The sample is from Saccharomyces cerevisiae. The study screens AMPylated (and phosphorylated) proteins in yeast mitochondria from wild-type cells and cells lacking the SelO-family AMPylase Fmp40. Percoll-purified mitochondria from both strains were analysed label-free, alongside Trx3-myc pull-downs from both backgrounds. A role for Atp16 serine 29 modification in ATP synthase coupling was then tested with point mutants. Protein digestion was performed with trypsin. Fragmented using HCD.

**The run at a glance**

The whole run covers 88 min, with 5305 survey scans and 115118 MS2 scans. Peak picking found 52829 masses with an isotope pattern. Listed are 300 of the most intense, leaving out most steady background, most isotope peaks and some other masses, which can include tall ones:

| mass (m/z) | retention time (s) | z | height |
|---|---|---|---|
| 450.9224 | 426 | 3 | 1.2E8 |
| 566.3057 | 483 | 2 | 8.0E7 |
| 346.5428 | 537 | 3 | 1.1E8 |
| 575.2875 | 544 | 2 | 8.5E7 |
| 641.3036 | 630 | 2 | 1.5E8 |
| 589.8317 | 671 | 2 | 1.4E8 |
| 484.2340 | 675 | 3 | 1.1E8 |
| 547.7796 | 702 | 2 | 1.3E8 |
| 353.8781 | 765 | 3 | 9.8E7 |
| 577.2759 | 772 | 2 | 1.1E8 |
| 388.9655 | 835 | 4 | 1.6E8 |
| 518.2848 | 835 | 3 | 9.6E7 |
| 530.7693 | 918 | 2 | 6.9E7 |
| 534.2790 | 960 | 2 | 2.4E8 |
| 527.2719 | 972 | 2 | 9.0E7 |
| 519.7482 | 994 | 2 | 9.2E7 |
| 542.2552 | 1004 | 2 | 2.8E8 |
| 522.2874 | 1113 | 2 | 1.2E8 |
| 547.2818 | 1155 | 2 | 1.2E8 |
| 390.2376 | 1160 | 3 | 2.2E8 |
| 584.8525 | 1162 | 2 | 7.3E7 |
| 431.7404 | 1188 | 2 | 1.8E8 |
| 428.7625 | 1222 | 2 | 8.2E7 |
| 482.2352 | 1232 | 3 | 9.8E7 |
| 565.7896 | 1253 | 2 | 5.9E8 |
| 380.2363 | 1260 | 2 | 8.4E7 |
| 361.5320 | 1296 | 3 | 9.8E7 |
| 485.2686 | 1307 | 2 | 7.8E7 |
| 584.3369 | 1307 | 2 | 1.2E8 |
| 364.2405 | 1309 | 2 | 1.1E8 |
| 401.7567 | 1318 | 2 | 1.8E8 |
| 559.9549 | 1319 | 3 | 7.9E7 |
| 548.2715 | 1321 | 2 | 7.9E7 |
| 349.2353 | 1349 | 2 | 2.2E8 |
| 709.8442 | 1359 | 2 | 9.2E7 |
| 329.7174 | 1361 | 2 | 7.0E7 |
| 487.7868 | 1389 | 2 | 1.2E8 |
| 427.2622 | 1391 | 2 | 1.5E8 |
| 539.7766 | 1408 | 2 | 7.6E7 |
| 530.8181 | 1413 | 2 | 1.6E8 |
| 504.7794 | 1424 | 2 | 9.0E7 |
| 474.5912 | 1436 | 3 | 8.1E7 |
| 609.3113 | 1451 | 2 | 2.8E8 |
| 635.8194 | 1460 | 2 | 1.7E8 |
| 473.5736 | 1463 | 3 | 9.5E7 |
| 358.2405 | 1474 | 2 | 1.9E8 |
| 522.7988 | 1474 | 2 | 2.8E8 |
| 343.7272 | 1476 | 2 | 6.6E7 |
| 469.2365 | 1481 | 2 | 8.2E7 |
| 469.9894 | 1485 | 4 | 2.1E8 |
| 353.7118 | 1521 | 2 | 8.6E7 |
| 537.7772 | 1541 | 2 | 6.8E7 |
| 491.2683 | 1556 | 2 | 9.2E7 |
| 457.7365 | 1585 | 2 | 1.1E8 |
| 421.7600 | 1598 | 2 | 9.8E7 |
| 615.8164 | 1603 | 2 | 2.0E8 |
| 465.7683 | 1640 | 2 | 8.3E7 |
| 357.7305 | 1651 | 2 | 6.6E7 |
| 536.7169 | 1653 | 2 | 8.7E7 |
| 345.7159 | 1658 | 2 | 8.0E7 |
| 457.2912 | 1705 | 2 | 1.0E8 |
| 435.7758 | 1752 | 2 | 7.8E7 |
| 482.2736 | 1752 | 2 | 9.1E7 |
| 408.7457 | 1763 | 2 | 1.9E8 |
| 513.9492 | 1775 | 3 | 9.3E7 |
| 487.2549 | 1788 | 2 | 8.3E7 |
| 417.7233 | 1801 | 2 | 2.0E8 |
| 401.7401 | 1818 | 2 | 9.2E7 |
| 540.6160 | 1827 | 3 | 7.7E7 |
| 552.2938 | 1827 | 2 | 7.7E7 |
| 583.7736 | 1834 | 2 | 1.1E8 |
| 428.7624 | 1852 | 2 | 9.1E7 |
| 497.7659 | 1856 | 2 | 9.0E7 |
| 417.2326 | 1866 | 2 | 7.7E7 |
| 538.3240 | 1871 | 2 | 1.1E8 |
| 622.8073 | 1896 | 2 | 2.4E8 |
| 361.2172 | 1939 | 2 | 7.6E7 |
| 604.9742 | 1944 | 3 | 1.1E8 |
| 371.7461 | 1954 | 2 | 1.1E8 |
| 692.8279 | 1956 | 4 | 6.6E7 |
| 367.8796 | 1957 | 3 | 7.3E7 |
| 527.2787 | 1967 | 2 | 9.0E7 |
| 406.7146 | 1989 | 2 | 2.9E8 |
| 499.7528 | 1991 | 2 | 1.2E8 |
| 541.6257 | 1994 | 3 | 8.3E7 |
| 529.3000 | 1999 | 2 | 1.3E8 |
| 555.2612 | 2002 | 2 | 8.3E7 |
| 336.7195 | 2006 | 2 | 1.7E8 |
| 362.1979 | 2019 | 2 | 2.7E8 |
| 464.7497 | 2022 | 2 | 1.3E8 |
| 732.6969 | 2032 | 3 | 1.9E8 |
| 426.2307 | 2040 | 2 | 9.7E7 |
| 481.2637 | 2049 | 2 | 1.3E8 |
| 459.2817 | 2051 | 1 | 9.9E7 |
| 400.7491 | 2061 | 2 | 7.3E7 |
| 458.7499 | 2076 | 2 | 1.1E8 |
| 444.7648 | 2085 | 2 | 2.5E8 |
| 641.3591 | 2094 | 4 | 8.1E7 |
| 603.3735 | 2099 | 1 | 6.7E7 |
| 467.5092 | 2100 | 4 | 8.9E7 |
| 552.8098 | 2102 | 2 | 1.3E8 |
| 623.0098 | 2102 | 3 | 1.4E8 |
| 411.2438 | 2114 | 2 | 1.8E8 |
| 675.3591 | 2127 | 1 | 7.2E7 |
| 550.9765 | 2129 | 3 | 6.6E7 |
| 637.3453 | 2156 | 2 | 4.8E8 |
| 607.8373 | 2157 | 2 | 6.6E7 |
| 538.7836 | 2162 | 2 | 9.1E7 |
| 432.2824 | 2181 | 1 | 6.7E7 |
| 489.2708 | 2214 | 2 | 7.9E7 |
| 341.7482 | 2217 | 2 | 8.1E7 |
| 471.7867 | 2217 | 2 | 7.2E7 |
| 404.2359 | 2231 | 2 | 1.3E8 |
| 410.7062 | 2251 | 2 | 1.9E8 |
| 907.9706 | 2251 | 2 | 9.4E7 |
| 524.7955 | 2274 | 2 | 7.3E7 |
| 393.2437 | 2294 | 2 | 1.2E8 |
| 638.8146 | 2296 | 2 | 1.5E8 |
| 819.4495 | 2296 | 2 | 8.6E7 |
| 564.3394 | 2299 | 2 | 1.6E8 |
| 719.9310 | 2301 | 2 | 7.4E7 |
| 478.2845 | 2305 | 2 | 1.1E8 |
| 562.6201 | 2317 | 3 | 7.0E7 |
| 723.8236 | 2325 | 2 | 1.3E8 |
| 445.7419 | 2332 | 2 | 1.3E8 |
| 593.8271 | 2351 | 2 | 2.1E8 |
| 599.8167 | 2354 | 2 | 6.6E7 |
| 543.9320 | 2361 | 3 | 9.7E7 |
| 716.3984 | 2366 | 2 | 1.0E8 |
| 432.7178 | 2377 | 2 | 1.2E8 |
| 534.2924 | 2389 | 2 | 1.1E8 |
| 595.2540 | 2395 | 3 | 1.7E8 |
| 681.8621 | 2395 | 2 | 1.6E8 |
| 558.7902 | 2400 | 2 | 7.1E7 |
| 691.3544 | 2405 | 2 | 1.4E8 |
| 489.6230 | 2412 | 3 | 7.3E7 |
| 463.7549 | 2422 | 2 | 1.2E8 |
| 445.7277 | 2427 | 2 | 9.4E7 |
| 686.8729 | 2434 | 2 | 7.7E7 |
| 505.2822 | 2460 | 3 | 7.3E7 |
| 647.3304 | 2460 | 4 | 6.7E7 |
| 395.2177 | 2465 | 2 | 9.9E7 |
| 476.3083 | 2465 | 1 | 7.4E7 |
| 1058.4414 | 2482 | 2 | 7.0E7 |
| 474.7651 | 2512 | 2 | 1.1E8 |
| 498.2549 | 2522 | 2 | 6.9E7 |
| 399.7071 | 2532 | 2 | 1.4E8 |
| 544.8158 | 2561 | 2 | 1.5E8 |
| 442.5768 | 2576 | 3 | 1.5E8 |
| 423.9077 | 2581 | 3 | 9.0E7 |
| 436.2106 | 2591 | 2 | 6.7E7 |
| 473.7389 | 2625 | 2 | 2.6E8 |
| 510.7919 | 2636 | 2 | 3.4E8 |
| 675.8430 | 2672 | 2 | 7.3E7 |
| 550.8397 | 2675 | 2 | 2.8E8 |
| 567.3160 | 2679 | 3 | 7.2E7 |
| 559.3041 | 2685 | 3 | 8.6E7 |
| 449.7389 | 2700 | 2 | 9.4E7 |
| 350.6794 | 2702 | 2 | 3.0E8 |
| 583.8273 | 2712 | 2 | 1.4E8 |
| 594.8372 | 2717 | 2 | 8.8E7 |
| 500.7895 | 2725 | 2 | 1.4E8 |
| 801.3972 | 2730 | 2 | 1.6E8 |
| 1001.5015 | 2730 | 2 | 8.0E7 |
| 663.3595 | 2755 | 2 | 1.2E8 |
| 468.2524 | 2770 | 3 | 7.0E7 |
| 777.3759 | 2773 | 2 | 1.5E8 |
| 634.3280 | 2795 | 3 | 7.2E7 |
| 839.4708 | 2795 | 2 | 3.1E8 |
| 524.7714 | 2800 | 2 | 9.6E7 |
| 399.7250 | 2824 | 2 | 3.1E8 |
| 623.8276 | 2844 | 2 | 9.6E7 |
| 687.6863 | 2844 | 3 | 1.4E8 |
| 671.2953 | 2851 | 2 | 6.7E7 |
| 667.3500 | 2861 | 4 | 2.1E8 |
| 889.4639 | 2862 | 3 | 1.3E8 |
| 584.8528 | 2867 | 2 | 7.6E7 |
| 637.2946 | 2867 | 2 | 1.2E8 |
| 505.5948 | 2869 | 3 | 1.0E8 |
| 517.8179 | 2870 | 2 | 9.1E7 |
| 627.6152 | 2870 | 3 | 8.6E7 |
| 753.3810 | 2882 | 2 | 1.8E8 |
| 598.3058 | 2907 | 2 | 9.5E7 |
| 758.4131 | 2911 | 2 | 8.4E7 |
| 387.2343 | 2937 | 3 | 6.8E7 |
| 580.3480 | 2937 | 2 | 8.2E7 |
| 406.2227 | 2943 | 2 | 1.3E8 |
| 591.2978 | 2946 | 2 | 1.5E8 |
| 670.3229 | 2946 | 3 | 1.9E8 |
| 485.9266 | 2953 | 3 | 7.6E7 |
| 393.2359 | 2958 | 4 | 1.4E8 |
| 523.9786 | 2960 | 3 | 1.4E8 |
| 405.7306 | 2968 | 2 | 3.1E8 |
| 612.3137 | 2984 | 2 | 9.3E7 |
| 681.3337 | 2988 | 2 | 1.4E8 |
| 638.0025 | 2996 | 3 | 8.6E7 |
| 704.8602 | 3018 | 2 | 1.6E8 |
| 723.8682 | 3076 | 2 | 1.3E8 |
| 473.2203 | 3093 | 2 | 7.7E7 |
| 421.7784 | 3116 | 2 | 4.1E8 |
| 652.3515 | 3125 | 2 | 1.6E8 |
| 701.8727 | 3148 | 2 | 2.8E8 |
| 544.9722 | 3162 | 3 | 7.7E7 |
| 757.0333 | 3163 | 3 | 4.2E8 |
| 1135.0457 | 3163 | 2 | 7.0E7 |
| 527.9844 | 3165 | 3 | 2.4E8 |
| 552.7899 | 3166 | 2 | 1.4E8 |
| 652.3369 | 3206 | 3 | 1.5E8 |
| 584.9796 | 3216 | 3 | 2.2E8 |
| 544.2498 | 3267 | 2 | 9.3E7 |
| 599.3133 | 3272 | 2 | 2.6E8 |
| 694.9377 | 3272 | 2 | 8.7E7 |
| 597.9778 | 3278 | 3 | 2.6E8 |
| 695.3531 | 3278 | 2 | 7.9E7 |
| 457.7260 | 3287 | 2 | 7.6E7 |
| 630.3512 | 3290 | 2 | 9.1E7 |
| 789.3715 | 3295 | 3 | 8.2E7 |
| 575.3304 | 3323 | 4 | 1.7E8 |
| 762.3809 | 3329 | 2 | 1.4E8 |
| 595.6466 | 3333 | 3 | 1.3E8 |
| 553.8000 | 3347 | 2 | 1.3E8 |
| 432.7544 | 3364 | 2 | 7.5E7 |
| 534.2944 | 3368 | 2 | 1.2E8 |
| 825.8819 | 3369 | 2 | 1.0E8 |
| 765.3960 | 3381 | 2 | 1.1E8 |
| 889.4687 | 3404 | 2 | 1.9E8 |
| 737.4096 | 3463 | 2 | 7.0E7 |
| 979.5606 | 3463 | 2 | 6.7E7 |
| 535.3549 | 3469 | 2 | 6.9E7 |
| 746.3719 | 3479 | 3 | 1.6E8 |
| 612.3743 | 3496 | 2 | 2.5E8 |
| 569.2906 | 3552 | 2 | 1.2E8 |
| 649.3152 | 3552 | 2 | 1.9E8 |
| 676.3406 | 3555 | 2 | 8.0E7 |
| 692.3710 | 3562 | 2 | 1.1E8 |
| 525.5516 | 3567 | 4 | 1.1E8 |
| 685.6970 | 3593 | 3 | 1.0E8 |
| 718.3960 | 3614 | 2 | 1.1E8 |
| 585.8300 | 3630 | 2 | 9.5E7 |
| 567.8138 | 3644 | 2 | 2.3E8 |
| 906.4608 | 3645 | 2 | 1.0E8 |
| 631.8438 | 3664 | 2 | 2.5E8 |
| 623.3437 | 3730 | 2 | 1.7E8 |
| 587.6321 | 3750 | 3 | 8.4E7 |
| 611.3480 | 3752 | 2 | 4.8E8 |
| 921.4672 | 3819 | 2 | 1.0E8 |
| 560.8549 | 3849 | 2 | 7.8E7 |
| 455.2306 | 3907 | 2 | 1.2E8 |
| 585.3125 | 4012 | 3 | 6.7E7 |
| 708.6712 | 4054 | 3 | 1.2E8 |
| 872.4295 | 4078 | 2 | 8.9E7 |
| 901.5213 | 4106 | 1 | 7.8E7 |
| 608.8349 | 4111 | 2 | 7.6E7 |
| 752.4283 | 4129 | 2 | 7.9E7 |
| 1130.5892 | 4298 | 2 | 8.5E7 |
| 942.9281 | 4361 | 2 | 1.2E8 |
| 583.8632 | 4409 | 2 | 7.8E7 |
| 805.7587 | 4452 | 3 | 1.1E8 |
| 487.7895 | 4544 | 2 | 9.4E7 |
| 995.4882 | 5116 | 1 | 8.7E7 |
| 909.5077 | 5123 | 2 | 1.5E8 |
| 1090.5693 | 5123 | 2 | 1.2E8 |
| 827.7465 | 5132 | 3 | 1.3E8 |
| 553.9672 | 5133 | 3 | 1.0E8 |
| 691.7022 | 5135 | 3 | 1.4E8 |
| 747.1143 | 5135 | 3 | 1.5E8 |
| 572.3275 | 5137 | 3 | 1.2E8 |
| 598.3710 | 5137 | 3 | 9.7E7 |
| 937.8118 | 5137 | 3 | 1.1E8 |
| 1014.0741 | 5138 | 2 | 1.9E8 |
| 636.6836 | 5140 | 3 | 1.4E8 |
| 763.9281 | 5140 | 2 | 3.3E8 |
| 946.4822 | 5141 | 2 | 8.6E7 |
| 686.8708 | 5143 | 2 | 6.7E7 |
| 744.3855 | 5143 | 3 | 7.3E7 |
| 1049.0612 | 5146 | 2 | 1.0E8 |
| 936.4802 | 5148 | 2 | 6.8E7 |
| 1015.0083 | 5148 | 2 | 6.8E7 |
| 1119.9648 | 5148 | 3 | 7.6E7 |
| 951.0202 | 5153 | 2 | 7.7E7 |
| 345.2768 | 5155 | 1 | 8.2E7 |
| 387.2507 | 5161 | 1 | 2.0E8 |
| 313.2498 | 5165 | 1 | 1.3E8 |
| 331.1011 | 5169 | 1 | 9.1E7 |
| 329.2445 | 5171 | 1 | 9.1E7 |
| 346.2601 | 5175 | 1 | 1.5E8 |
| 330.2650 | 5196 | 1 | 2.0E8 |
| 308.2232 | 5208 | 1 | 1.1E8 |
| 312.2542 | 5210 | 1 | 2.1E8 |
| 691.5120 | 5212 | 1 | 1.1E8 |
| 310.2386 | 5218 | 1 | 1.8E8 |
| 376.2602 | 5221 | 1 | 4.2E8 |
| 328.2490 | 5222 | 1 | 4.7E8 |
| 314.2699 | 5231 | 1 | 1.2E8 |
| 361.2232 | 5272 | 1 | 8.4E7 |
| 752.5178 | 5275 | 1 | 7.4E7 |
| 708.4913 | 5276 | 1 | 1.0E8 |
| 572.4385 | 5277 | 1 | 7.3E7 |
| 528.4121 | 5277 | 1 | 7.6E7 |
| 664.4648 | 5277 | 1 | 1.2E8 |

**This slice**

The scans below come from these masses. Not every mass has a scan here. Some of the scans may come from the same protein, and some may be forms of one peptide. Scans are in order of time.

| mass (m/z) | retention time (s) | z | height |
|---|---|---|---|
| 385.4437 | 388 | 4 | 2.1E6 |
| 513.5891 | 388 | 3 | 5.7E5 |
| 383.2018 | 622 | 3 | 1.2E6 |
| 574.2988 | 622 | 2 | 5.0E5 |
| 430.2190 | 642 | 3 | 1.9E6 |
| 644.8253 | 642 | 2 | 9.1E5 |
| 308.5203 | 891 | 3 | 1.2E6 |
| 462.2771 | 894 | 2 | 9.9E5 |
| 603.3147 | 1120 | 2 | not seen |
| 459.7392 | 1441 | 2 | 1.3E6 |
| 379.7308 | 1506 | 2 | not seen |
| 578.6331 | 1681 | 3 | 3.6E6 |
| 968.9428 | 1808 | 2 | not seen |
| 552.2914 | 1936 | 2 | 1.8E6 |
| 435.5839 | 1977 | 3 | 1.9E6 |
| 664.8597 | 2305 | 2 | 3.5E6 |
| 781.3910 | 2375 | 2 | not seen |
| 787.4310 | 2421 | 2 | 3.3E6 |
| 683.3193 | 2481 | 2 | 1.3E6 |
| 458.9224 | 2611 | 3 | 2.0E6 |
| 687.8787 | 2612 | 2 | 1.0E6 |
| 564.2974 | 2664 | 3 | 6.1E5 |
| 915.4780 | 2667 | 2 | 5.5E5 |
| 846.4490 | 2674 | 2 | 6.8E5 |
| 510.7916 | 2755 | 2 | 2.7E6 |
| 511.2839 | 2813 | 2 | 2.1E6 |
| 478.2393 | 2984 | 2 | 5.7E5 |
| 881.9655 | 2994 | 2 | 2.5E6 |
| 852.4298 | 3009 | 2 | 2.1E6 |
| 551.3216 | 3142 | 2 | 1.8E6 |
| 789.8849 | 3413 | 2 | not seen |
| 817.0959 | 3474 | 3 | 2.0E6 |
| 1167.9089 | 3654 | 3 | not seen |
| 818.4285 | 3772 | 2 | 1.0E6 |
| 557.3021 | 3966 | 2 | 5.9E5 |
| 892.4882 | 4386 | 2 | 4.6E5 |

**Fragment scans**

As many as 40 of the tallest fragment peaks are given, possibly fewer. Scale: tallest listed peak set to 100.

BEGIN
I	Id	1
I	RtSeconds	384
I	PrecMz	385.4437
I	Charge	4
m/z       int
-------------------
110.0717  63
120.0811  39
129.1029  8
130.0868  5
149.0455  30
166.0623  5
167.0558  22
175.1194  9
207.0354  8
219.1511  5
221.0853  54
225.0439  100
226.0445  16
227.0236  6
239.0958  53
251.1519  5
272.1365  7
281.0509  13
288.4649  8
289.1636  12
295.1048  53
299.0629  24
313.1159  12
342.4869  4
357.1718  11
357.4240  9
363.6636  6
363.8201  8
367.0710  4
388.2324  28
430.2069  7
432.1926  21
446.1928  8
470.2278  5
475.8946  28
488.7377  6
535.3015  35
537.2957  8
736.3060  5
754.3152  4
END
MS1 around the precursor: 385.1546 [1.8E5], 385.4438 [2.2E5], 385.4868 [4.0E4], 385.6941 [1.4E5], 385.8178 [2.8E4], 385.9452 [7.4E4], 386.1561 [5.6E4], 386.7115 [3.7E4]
Best hit: LHDREESHFVNR
Chance of being right: 0.99
Explained peaks: imm H (110.0717), imm F (120.0811), y4 (535.3015), y11^3 (475.8946), y3 (388.2324), y2 (289.1636), y11^4 (357.1718), y11^4+i (357.4240), y1 (175.1194), y2-NH3 (272.1365), y10^3 (430.2069), b2 (251.1519)

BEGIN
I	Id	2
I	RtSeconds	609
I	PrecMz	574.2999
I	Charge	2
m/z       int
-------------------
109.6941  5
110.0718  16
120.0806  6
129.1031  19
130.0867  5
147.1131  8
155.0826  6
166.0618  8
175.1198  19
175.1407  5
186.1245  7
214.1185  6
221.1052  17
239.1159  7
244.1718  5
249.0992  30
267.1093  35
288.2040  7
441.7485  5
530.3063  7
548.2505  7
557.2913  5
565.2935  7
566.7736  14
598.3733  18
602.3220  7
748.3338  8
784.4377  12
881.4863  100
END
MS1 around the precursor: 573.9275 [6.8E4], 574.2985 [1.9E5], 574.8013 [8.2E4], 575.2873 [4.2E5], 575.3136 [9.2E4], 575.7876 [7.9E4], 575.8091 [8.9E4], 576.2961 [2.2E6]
Best hit: EHPGEPNVIR
Chance of being right: 0.99
Explained peaks: y8 (881.4863), b2 (267.1093), b2-H2O (249.0992), y1 (175.1198), y5 (598.3733), imm H (110.0718), y7 (784.4377), a2 (239.1159), parent-H2O^2 (565.2935), y2 (288.2040), NV-CO internal (186.1245), PG internal (155.0826), NV internal (214.1185)

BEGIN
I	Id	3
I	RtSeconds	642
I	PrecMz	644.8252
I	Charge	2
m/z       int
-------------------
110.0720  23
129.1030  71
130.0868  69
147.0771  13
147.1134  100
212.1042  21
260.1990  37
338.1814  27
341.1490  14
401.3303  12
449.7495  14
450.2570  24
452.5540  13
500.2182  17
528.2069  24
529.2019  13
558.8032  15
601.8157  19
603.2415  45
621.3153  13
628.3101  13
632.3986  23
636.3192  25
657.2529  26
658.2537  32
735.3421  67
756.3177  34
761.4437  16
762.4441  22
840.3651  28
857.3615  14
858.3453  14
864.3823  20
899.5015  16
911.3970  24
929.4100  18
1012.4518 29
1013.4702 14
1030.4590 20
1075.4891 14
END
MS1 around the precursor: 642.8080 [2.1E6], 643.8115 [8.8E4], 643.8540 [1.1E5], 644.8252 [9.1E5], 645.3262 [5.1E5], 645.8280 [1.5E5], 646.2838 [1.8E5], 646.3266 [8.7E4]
Best hit: SSTDHEVTATLK
Chance of being right: 0.99
Explained peaks: y1 (147.1134), y1-H2O (129.1030), y1-NH3 (130.0868), y2 (260.1990), b7 (756.3177), b6 (657.2529), parent-NH3^2 (636.3192), b5 (528.2069), imm H (110.0720), y6 (632.3986), y7 (761.4437), y8^2 (449.7495), b8 (857.3615), a2 (147.0771)

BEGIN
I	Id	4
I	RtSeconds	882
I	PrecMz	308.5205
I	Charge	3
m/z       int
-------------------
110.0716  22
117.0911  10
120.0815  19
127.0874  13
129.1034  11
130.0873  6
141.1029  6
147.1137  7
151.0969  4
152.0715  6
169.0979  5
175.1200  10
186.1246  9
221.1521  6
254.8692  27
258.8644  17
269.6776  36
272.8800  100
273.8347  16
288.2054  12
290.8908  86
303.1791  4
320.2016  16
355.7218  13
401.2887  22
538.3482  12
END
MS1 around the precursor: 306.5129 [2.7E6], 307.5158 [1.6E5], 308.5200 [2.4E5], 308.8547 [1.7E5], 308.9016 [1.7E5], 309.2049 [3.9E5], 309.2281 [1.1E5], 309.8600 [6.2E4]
Best hit: NVATHLIR
Chance of being right: 0.99
Explained peaks: y4^2 (269.6776), imm H (110.0716), y3 (401.2887), y5^2 (320.2016), y6^2 (355.7218), y4 (538.3482), y2 (288.2054), y1 (175.1200), a2 (186.1246)

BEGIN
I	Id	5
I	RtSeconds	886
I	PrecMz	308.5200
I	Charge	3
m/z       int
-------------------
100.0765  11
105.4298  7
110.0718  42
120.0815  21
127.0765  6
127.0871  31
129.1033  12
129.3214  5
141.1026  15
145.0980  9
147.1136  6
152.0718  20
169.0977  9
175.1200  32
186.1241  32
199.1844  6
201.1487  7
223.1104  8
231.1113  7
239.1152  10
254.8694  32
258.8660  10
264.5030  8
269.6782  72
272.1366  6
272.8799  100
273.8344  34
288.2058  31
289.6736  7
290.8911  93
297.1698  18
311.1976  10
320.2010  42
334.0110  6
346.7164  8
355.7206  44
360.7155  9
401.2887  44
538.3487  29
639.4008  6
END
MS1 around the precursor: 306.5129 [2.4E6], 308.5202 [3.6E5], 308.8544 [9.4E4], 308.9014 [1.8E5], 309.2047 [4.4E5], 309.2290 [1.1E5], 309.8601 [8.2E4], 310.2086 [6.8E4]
The same precursor as scan 4 and at about the same time. Recurring here: that scan's y1, y2, y3, y4, y4^2, y5^2 and y6^2.
Best hit: NVATHLIR
Chance of being right: 0.99
Explained peaks: y4^2 (269.6782), y6^2 (355.7206), y3 (401.2887), y5^2 (320.2010), imm H (110.0718), y1 (175.1200), a2 (186.1241), y2 (288.2058), y4 (538.3487), y5-H2O^2 (311.1976), TH internal (239.1152), y6-H2O^2 (346.7164), y3^2 (201.1487), y5 (639.4008)

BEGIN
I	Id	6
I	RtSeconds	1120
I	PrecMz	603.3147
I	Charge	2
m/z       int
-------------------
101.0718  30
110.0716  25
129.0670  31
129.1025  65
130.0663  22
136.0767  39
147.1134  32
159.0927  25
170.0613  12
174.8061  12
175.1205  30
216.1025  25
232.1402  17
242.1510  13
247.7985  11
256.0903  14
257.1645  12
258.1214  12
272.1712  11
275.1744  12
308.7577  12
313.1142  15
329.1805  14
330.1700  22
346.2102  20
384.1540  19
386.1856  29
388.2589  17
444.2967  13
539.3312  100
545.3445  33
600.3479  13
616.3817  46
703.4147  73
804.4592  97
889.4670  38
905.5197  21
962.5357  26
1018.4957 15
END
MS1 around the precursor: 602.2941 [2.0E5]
Best hit: AGDGTTSATVLGR
Chance of being right: 0.99
Explained peaks: y8 (804.4592), y7 (703.4147), y6 (616.3817), y5 (545.3445), b2 (129.0670), y1 (175.1205), a2 (101.0718), y10 (962.5357), a3 (216.1025), y9 (905.5197), b5-H2O (384.1540), y2 (232.1402), y4 (444.2967)

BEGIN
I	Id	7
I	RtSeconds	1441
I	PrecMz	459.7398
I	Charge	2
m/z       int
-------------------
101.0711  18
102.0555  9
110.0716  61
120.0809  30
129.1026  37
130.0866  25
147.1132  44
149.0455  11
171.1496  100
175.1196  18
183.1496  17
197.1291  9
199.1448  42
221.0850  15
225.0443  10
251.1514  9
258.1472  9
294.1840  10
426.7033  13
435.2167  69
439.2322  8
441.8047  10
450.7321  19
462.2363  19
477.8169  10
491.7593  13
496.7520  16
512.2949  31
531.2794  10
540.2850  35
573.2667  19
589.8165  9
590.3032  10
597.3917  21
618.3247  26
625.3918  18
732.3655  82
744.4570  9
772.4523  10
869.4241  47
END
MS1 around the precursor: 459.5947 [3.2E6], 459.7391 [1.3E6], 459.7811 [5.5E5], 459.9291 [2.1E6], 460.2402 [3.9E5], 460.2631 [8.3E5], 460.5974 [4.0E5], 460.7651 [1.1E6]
Best hit: QSLQWEK
Chance of being right: 0.98
Explained peaks: y1 (147.1132), y1-H2O (129.1026), y1-NH3 (130.0866), parent-H2O^2 (450.7321), y3 (462.2363), y4-NH3 (573.2667), a1 (101.0711), y4 (590.3032), imm E (102.0555), y2-H2O (258.1472), b4-H2O (439.2322)

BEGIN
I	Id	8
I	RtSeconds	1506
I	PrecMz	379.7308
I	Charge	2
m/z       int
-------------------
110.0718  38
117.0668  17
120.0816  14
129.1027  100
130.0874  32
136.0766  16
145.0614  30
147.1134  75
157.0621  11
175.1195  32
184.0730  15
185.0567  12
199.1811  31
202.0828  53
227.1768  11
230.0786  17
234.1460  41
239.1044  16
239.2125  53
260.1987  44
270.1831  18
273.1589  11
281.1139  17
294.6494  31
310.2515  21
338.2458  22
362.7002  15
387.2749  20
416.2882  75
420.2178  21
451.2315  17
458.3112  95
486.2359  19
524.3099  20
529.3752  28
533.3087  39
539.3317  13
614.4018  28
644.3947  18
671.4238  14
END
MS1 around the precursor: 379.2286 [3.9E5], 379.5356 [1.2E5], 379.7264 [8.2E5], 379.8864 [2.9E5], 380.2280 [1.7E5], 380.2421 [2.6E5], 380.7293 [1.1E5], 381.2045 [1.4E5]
Best hit: SGGVAVIR
Chance of being right: 0.99
Explained peaks: y4 (458.3112), b3 (202.0828), y1 (175.1195), b2 (145.0614), y6 (614.4018), y3 (387.2749), VAV internal (270.1831), a2 (117.0668), b3-H2O (184.0730), y7 (671.4238)

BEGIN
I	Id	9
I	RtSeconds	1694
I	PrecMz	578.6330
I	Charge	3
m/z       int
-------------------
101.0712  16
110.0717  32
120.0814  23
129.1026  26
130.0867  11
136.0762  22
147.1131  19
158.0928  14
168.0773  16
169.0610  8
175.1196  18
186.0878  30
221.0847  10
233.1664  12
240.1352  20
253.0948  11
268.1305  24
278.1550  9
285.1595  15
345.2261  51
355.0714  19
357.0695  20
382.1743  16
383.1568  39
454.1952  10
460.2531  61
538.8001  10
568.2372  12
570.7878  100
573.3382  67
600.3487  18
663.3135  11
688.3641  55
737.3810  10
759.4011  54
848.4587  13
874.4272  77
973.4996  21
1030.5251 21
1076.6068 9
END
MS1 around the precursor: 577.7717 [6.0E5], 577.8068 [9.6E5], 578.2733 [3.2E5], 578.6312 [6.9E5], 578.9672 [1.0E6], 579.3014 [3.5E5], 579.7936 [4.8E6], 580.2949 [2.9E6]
Best hit: IFHDHHVTVEQLMK
Chance of being right: 0.90
Explained peaks: imm H (110.0717), y1-H2O (129.1026), imm F (120.0814), y1 (147.1131), imm Q (101.0712), y7 (848.4587), a2 (233.1664), b11-H2O^2 (663.3135), y1-NH3 (130.0867), y12^2 (737.3810), y2 (278.1550)

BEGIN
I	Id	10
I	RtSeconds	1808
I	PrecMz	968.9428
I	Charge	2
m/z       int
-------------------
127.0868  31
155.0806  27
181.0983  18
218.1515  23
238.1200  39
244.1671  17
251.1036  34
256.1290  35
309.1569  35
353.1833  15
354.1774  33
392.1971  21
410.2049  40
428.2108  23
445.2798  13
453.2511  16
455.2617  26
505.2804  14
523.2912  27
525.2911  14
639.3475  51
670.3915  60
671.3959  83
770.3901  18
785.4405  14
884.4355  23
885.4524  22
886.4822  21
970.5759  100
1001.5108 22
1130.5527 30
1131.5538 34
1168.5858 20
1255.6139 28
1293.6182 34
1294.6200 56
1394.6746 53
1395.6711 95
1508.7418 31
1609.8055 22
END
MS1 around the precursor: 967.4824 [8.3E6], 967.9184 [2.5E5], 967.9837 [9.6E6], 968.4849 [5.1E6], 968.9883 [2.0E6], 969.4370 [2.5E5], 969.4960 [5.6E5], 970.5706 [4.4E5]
Best hit: DYSTNTSGNINMPSPNPK
Chance of being right: 0.90
Explained peaks: y6 (639.3475), a2 (251.1036), y12 (1255.6139), y4 (455.2617), y8 (884.4355), y11 (1168.5858), y7 (770.3901), y2 (244.1671)

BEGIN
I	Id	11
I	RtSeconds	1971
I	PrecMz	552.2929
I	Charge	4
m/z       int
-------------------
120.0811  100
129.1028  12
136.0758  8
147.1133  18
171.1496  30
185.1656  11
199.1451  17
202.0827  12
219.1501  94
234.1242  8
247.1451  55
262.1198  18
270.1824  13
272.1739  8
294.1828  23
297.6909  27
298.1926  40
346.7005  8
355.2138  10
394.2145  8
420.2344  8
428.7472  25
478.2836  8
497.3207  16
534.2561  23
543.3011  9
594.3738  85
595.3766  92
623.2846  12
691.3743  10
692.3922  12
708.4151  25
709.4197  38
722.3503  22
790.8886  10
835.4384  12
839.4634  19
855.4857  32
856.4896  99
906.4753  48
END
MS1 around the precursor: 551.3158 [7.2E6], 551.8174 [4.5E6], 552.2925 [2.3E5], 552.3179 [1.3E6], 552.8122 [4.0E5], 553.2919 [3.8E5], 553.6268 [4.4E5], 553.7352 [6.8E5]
Best hit: unknown

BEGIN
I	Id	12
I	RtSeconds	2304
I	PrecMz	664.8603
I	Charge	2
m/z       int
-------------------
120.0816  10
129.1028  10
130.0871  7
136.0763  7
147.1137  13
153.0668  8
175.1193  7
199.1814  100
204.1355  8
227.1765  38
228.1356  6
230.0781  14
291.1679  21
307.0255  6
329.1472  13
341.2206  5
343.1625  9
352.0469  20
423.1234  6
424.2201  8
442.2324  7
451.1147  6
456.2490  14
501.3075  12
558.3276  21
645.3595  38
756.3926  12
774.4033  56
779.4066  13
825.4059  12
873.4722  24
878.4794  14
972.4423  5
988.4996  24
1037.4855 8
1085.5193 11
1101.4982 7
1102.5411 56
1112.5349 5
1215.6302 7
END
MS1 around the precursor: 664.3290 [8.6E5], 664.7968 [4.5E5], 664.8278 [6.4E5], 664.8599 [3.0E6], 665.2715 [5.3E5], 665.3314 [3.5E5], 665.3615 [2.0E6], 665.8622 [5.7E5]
Best hit: LLNDVESGPLSGK
Chance of being right: 0.99
Explained peaks: a2 (199.1814), y8 (774.4033), y11 (1102.5411), b2 (227.1765), y7 (645.3595), y10 (988.4996), y9 (873.4722), y6 (558.3276), y3 (291.1679), b4 (456.2490), ND internal (230.0781), NDV internal (329.1472), y1 (147.1137), y5 (501.3075), y8-H2O (756.3926), y11-NH3 (1085.5193), y1-H2O (129.1028), LND internal (343.1625), y2 (204.1355), y1-NH3 (130.0871), LNDV internal (442.2324), y12 (1215.6302), LN internal (228.1356), b3 (341.2206)

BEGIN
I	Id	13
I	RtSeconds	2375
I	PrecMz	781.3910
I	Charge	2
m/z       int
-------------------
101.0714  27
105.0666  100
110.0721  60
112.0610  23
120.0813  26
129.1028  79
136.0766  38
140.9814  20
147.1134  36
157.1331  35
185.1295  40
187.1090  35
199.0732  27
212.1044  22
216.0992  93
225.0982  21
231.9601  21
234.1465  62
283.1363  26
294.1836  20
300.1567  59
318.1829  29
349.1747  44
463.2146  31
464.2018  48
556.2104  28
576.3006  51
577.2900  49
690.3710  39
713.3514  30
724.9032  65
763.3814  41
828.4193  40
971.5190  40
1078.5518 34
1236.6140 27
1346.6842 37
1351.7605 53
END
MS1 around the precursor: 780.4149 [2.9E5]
Best hit: SQNDQSVLILN[Deamidated]DSK
Chance of being right: 0.98
Explained peaks: b2 (216.0992), y1-H2O (129.1028), y2 (234.1465), y5 (577.2900), y4 (464.2018), y3 (349.1747), y6 (690.3710), y12 (1346.6842), y1 (147.1134), imm Q (101.0714), b2-NH3 (199.0732)

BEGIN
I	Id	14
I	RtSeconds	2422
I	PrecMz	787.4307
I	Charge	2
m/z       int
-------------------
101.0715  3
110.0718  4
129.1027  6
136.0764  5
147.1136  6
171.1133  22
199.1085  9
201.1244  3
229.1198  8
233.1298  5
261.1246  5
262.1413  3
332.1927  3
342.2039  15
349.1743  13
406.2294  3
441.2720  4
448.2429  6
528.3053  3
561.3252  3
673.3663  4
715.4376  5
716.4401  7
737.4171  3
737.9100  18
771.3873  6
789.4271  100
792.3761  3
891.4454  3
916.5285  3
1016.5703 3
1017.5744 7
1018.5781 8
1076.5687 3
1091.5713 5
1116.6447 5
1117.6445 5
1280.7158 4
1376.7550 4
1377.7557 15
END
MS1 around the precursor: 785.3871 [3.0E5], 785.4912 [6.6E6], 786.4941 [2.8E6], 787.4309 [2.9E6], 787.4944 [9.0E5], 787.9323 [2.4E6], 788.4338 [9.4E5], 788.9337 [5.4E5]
Best hit: TPPYVTAEPVITSAK
Chance of being right: 0.90
Explained peaks: a2 (171.1133), b2 (199.1085), y1 (147.1136), y1-H2O (129.1027), imm Y (136.0764), y7 (715.4376), y4 (406.2294), y2-NH3 (201.1244), y10 (1016.5703)

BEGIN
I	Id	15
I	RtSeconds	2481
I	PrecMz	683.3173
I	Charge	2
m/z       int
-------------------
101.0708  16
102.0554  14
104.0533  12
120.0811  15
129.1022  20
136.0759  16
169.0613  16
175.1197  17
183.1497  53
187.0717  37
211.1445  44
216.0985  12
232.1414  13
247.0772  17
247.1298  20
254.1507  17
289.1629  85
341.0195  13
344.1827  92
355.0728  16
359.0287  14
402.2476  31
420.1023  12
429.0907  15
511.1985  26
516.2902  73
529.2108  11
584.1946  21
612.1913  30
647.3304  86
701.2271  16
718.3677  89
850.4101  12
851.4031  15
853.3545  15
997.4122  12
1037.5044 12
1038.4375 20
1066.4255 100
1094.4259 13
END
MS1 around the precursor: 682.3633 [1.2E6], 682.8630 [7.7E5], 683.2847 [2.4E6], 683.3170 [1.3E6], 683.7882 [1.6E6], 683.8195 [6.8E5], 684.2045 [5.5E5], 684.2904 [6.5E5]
Best hit: MDATSTLSSQPLD
Chance of being right: 0.90
Explained peaks: y3 (344.1827), y2 (247.1298), b2 (247.0772), imm Q (101.0708), imm M (104.0533)

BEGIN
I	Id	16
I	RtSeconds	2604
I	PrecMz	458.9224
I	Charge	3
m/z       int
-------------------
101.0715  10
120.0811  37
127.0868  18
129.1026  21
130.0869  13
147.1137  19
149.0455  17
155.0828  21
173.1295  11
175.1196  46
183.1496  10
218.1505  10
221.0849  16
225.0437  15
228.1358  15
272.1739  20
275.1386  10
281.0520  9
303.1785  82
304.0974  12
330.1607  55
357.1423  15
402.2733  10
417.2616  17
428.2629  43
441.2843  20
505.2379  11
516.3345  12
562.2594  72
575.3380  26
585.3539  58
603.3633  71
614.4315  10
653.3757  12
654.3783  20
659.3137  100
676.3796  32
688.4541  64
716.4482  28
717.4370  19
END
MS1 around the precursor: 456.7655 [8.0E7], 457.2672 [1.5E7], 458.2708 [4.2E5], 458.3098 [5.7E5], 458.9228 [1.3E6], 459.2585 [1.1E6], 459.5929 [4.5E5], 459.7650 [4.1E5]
Best hit: RFLVSLPGSDQR
Chance of being right: 0.99
Explained peaks: y6 (659.3137), y2 (303.1785), y5 (562.2594), b5 (603.3633), a6 (688.4541), b5-H2O (585.3539), y6^2 (330.1607), y1 (175.1196), imm F (120.0811), b6 (716.4482), PG internal (155.0828), PG-CO internal (127.0868), b3 (417.2616), PGSD internal (357.1423), b4 (516.3345), y4 (505.2379), imm Q (101.0715)

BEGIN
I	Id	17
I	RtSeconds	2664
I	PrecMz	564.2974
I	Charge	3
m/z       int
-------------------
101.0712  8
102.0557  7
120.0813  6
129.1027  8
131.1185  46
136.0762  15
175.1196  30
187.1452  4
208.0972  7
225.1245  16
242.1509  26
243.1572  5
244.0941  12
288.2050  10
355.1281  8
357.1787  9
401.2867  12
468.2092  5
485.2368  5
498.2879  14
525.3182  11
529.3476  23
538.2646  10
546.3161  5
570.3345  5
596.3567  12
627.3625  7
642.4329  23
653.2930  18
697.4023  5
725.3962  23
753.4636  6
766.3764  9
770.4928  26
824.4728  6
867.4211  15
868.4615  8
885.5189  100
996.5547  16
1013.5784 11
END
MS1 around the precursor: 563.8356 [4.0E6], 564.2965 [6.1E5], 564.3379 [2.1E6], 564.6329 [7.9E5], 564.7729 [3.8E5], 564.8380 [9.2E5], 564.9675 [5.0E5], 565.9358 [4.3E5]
Best hit: RSPALAEVTLDAYER
Chance of being right: 0.99
Explained peaks: y1 (175.1196), b7 (725.3962), y5 (653.2930), y7 (867.4211), imm Y (136.0762), b6 (596.3567), b5 (525.3182), y4 (538.2646), y6 (766.3764), imm E (102.0557), b8 (824.4728), a7 (697.4023)
Likely interfering peptide: LQDQLQLIR, 2+, precursor 563.83. Ions: b2 (242.1509), y2 (288.2050), b3 (357.1787), y3 (401.2867), b4 (485.2368), y4 (529.3476), y5 (642.4329), y6 (770.4928), y7 (885.5189), y8 (1013.5784)

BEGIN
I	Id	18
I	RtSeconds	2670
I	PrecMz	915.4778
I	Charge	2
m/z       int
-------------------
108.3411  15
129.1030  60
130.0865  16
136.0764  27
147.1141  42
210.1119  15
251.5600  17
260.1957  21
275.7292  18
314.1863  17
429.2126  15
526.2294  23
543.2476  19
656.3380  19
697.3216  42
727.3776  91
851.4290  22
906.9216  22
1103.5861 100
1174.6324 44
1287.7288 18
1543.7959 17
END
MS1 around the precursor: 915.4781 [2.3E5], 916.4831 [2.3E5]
Best hit: KANNDLAPQENLDFIK
Chance of being right: 0.90
Explained peaks: y9 (1103.5861), b7 (727.3776), y1-H2O (129.1030), y10 (1174.6324), PQENLD internal (697.3216), y1 (147.1141), b5-NH3 (526.2294), y15^2 (851.4290), y2 (260.1957), b5 (543.2476), b6 (656.3380), b3 (314.1863), y1-NH3 (130.0865)

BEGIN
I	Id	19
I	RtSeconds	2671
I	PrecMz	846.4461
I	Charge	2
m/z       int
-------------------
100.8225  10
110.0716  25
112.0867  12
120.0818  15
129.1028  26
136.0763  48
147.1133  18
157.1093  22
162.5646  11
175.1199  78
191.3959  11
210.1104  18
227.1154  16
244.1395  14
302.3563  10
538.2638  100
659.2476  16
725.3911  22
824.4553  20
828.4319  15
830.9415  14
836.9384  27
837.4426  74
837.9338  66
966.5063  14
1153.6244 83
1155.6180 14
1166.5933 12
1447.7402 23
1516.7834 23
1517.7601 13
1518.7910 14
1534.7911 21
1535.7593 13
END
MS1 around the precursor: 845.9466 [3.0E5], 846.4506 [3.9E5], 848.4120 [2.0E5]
Best hit: RSPALAEVTLDAYER isolated at M+1
Chance of being right: 0.90
Explained peaks: y4 (538.2638), b11 (1153.6244), y1 (175.1199), parent-NH3^2 (837.4426), imm Y (136.0763), parent-H2O^2 (836.9384), y13 (1447.7402), b14 (1516.7834), b7 (725.3911), y1-H2O (157.1093), y14 (1534.7911), b8 (824.4553), b2-NH3 (227.1154), y8 (966.5063), b2 (244.1395), y14-NH3 (1517.7601), imm R-NH3 (112.0867)

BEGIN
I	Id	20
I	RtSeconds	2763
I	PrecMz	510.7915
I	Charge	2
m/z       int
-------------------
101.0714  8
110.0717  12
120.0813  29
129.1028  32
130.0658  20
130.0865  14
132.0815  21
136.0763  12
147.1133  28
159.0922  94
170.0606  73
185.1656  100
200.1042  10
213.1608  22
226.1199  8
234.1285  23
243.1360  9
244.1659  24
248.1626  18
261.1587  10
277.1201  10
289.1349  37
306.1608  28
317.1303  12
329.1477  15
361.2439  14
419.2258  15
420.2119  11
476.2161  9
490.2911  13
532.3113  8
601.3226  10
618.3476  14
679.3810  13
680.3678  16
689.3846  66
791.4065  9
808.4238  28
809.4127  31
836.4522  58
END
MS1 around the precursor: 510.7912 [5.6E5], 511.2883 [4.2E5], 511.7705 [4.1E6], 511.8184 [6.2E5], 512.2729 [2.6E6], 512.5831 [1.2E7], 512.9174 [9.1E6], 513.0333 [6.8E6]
Best hit: VIEFLSANK
Chance of being right: 0.99
Explained peaks: a2 (185.1656), b6 (689.3846), y1-H2O (129.1028), imm F (120.0813), y7 (808.4238), y1 (147.1133), b2 (213.1608), y4 (419.2258), y1-NH3 (130.0865), y6 (679.3810), y2 (261.1587), y5 (532.3113)

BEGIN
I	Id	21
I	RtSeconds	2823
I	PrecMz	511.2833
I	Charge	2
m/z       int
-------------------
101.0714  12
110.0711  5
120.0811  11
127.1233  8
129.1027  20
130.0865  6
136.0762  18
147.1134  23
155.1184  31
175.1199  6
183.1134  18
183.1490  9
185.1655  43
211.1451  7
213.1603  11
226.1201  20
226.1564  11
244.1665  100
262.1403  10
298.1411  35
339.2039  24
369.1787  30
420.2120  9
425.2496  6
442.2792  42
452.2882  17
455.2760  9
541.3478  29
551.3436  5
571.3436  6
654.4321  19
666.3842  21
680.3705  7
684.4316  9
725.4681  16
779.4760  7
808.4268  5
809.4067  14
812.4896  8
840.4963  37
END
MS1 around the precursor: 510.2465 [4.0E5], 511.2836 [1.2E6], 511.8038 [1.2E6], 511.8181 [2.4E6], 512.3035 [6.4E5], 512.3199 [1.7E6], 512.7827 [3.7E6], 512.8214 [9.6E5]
Relative to scan 20, this peptide measures about 0.98 Da heavier. Shared peaks include scan 20's b2 and y1. Shifted by that mass: scan 20's y2 to 262.1403, y4 to 420.2120, y6 to 680.3705, y7 to 809.4067.
Best hit: VIEFLSAN[Deamidated]K
Chance of being right: 0.85
Explained peaks: a2 (185.1655), y1 (147.1134), y1-H2O (129.1027), y7 (809.4067), imm F (120.0811), b2 (213.1603), y2 (262.1403), y4 (420.2120), y6 (680.3705), y1-NH3 (130.0865)

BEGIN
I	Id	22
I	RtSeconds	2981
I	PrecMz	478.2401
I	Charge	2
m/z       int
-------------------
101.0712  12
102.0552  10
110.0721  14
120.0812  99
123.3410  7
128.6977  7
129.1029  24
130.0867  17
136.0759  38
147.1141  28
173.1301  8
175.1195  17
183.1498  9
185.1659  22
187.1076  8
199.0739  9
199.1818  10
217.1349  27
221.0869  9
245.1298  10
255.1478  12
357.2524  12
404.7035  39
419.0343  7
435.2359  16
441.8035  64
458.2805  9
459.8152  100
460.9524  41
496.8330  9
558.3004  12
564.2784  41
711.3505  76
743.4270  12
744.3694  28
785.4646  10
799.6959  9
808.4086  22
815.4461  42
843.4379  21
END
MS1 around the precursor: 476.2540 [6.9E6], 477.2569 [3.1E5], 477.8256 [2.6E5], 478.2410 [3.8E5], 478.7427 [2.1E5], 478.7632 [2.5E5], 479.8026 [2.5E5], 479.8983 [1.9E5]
Best hit: FPFEYPR
Chance of being right: 0.99
Explained peaks: imm F (120.0812), y5 (711.3505), y4 (564.2784), y6^2 (404.7035), imm Y (136.0759), a2 (217.1349), y6 (808.4086), y1 (175.1195), y3 (435.2359), y2-NH3 (255.1478), b2 (245.1298), imm E (102.0552)

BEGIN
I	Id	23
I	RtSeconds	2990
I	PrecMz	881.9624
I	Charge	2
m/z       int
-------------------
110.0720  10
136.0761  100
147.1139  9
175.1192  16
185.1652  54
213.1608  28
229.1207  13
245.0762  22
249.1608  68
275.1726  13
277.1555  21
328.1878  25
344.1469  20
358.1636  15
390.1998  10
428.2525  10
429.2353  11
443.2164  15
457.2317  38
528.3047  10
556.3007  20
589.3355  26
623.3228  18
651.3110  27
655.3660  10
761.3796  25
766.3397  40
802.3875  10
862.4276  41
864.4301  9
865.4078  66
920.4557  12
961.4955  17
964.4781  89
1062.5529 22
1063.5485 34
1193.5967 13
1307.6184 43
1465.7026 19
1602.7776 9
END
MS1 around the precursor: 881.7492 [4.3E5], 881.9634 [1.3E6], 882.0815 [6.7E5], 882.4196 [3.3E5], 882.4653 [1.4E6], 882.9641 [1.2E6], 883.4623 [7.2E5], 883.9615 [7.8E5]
Best hit: SRVLDEVVVDNFDQK
Chance of being right: 0.90
Explained peaks: y8 (964.4781), y7 (865.4078), y11 (1307.6184), y6 (766.3397), VLDE internal (457.2317), y9 (1063.5485), y5 (651.3110), VLD internal (328.1878), DEV internal (344.1469), LDE internal (358.1636), DEVV internal (443.2164), y2 (275.1726), y3 (390.1998), y1 (147.1139)

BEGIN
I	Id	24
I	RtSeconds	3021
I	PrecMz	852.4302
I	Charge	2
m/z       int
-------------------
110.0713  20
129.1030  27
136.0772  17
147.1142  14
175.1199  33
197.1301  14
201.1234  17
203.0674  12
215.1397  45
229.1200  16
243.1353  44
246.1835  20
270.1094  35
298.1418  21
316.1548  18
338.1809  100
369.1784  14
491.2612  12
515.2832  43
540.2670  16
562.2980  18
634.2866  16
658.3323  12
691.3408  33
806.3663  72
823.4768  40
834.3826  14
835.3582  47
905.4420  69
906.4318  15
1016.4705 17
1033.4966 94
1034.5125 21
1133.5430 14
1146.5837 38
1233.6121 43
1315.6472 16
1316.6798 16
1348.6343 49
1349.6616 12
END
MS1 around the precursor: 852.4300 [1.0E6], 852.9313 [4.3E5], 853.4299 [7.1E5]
Best hit: ELLDSLQVDEATNTR
Chance of being right: 0.99
Explained peaks: y9 (1033.4966), y7 (806.3663), y8 (905.4420), y12 (1348.6343), a2 (215.1397), b2 (243.1353), y11 (1233.6121), y10 (1146.5837), y6 (691.3408), y1 (175.1199), LDS-H2O internal (298.1418), y5 (562.2980), LDS internal (316.1548), SL internal (201.1234), y9-NH3 (1016.4705), LD internal (229.1200), b5-H2O (540.2670), y4 (491.2612), DS internal (203.0674)

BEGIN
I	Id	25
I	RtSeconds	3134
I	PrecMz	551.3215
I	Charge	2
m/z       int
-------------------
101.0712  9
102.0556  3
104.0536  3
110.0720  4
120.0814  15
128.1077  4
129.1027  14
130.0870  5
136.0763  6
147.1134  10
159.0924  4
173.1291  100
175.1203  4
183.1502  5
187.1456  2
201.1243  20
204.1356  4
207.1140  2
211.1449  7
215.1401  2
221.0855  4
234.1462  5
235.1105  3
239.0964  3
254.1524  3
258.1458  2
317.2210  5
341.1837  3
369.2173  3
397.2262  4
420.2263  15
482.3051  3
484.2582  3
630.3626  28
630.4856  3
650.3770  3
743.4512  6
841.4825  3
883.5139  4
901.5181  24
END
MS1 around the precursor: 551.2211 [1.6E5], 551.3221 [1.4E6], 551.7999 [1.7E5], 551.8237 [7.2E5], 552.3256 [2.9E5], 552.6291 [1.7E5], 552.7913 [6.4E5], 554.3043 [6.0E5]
Best hit: TVGTLPIWSK
Chance of being right: 0.99
Explained peaks: a2 (173.1291), y5 (630.3626), y8 (901.5181), b2 (201.1243), y3 (420.2263), y1-H2O (129.1027), y1 (147.1134), LP internal (211.1449), y6 (743.4512), LP-CO internal (183.1502), y1-NH3 (130.0870), y2 (234.1462), y8-H2O (883.5139), imm W (159.0924), PIW internal (397.2262), PIWS internal (484.2582), GTLP internal (369.2173), b4-H2O (341.1837), TL internal (215.1401), TL-CO internal (187.1456), b3 (258.1458)

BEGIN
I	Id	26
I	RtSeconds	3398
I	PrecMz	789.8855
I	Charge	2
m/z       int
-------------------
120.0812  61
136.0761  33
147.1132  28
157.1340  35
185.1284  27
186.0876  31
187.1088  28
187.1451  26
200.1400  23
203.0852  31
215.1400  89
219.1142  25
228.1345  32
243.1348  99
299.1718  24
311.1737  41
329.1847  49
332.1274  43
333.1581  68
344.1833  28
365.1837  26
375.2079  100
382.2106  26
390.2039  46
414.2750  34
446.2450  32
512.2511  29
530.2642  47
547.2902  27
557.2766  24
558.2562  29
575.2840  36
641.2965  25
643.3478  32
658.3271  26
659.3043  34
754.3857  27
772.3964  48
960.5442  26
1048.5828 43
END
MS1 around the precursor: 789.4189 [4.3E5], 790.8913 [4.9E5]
Best hit: IAGEFTNWEGVPMK
Chance of being right: 0.60
Explained peaks: y3 (375.2079), imm F (120.0812), a2 (157.1340), y1 (147.1132), b2 (185.1284)

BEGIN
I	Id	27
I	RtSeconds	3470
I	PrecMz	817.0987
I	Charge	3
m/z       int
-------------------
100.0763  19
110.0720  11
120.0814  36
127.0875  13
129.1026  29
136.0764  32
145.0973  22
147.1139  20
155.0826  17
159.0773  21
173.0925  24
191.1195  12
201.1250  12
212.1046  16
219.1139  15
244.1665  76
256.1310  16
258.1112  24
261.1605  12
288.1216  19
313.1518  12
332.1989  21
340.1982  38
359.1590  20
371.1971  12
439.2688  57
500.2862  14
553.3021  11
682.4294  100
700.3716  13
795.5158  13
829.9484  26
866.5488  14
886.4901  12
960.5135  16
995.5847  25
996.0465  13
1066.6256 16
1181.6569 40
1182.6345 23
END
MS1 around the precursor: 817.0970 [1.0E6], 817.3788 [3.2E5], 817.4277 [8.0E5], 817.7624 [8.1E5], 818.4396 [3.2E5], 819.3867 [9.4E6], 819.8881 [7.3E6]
Best hit: ATTGEAFLYNSIDAEAIPNKVPK
Chance of being right: 0.99
Explained peaks: y6 (682.4294), y2 (244.1665), PNKV internal (439.2688), y11 (1181.6569), PNK internal (340.1982), imm F (120.0814), imm Y (136.0764), y1-H2O (129.1026), y15^2 (829.9484), y9 (995.5847), b2 (173.0925), GEA internal (258.1112), a2 (145.0973), TG internal (159.0773), AFL internal (332.1989), y1 (147.1139), TGEA internal (359.1590), TGE internal (288.1216), b2-H2O (155.0826), y10 (1066.6256), PN internal (212.1046), b3-H2O (256.1310), AF internal (219.1139), y8 (866.5488), y7 (795.5158), b4-H2O (313.1518), SI internal (201.1250), y16^2 (886.4901), FL internal (261.1605), AF-CO internal (191.1195)

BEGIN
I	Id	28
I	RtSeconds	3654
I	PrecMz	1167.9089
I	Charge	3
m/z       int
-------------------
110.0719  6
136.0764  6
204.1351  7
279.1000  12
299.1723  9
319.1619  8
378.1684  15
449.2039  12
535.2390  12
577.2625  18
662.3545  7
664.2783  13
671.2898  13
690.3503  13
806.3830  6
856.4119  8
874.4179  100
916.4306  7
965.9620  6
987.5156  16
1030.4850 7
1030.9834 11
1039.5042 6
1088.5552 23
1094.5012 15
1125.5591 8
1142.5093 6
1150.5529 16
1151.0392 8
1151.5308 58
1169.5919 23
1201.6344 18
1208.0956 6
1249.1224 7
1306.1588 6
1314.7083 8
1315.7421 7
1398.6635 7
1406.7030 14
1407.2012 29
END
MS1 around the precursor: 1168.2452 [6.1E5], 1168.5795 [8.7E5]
Best hit: YDVAQLPSNHPIEDDHVEQIITIPIESEDGK
Chance of being right: 0.99
Explained peaks: b8 (874.4179), y25^2+i (1407.2012), y10 (1088.5552), b5 (577.2625), y11 (1201.6344), y9 (987.5156), b3 (378.1684), b19^2 (1094.5012), y25^2 (1406.7030), y6 (664.2783), b6 (690.3503), PIESED internal (671.2898), b4 (449.2039), b2 (279.1000), y5 (535.2390), b18^2+i (1030.9834), VAQ internal (299.1723), b8-H2O (856.4119), b10 (1125.5591), y3 (319.1619), y12 (1314.7083), b20^2 (1151.0392), b22-H2O^2 (1249.1224), y2 (204.1351), a6 (662.3545), b18^2 (1030.4850), b16^2 (916.4306), imm H (110.0719), b20-NH3^2 (1142.5093), b17^2 (965.9620), imm Y (136.0764), b23-NH3^2 (1306.1588)

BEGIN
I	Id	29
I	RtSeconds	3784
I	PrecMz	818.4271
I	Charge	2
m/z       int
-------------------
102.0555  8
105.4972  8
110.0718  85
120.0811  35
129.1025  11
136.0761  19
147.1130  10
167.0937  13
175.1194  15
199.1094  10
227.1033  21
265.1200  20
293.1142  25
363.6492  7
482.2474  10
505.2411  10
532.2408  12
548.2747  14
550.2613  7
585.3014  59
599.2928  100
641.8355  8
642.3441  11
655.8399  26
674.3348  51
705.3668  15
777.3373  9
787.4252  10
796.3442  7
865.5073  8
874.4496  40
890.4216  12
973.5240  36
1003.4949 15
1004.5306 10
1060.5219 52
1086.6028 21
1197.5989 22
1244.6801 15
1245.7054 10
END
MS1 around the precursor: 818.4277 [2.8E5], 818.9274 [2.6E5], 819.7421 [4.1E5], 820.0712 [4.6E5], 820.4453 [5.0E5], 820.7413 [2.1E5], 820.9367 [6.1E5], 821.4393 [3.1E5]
Best hit: EYVSALVSIPSPMSR
Chance of being right: 0.99
Explained peaks: y6 (674.3348), y8 (874.4496), y9 (973.5240), b2 (293.1142), y10 (1086.6028), a2 (265.1200), imm Y (136.0761), y12 (1244.6801), y1 (175.1194), b5-H2O (532.2408), y7 (787.4252), a1 (102.0555), b5 (550.2613)

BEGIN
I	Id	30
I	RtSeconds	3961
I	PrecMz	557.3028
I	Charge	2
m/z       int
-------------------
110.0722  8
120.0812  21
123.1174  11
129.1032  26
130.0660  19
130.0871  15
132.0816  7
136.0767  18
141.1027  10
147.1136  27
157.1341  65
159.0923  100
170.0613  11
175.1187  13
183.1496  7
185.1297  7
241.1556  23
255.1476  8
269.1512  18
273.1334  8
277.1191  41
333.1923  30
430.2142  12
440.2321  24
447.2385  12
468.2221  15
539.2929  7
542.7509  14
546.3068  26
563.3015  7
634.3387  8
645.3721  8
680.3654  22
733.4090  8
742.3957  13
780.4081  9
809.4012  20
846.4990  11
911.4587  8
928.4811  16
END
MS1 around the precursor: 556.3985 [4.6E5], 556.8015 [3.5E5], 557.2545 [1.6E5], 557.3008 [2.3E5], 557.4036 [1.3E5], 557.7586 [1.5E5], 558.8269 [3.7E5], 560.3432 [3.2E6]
Best hit: no confident match

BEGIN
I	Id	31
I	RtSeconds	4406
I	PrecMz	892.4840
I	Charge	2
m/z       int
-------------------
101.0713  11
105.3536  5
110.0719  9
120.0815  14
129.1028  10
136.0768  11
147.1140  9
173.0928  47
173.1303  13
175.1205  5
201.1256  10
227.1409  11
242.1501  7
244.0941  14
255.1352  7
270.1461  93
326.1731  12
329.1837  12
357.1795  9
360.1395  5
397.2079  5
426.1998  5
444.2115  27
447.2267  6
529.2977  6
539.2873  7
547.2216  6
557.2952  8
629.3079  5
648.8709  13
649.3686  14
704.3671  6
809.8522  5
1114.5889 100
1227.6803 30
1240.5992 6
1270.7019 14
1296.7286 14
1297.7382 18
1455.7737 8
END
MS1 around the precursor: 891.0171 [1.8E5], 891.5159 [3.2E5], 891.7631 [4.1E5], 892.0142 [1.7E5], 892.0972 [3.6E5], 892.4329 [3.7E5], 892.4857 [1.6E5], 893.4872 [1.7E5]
Best hit: SIQDILPALEISNQSR
Chance of being right: 0.90
Explained peaks: y10 (1114.5889), y11 (1227.6803), b4 (444.2115), a2 (173.1303), b3 (329.1837), imm Q (101.0713), b2 (201.1256), IQD internal (357.1795), b5 (557.2952), y13 (1455.7737), b5-H2O (539.2873), y6 (704.3671), a5 (529.2977), y1 (175.1205), b4-H2O (426.1998)

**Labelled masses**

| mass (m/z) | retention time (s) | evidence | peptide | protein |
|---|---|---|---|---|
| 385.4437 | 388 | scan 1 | LHDREESHFVNR | PTC5 |
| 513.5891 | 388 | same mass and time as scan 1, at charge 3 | LHDREESHFVNR | PTC5 |
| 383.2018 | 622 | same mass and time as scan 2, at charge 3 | EHPGEPNVIR | PTC5 |
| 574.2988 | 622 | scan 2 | EHPGEPNVIR | PTC5 |
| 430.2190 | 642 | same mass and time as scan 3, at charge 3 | SSTDHEVTATLK | MSP1 |
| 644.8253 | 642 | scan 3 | SSTDHEVTATLK | MSP1 |
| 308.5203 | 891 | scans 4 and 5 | NVATHLIR | PTC5 |
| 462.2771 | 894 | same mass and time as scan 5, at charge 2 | NVATHLIR | PTC5 |
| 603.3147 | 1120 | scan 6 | AGDGTTSATVLGR | HSP60 |
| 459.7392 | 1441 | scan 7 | QSLQWEK | MSP1 |
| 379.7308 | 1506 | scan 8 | SGGVAVIR | HSP60 |
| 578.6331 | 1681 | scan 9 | IFHDHHVTVEQLMK | ZIM17 |
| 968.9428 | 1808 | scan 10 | DYSTNTSGNINMPSPNPK | PTC5 |
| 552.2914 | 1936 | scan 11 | unknown | - |
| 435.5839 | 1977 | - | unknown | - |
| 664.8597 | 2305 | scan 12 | LLNDVESGPLSGK | MSP1 |
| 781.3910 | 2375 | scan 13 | SQNDQSVLILN[Deamidated]DSK | PTC5 |
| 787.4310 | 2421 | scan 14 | TPPYVTAEPVITSAK | PTC5 |
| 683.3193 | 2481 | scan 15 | MDATSTLSSQPLD | MSP1 |
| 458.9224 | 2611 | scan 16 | RFLVSLPGSDQR | MSP1 |
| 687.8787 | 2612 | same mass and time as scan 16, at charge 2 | RFLVSLPGSDQR | MSP1 |
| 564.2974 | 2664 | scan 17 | RSPALAEVTLDAYER | MSP1 |
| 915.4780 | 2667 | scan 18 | KANNDLAPQENLDFIK | TCM62 |
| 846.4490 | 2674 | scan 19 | RSPALAEVTLDAYER isolated at M+1 | MSP1 |
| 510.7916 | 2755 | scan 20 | VIEFLSANK | HSP60 |
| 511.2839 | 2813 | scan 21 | VIEFLSAN[Deamidated]K | HSP60 |
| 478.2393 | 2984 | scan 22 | FPFEYPR | CLD1 |
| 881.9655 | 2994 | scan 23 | SRVLDEVVVDNFDQK | HSP60 |
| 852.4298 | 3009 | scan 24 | ELLDSLQVDEATNTR | TCM62 |
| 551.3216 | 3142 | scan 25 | TVGTLPIWSK | IMP1 |
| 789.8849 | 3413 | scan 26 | IAGEFTNWEGVPMK (uncertain) | UIP4, if the peptide is right |
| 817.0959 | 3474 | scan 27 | ATTGEAFLYNSIDAEAIPNKVPK | TCM62 |
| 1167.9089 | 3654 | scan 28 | YDVAQLPSNHPIEDDHVEQIITIPIESEDGK | PTC5 |
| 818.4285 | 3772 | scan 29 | EYVSALVSIPSPMSR | PTC5 |
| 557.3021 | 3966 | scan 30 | unknown | - |
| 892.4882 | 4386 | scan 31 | SIQDILPALEISNQSR | HSP60 |

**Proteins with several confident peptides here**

- Scans 1, 2, 4, 5, 10, 13, 14, 28 and 29: 8 peptides of [Pyruvate dehydrogenase [acetyl-transferring]]-phosphatase 1, mitochondrial (PTC5, Q12511). These scans cover residues 91-108, 118-131, 136-147, 154-184, 339-348, 397-411, 499-506 and 516-530 of its 572 residues.
- Scans 3, 7, 12, 15, 16, 17 and 19: 6 peptides of Outer mitochondrial transmembrane helix translocase (MSP1, P28737). These scans cover residues 30-42, 50-56, 60-74, 202-213, 252-263 and 350-362 of its 362 residues.
- Scans 6, 8, 20, 21, 23 and 31: 5 peptides of Heat shock protein 60, mitochondrial (HSP60, P19882). These scans cover residues 106-118, 148-156, 250-265, 395-402 and 445-459 of its 572 residues.
- Scans 18, 24 and 27: 3 peptides of Mitochondrial chaperone TCM62 (TCM62, P38228). These scans cover residues 84-98, 326-341 and 379-401 of its 572 residues.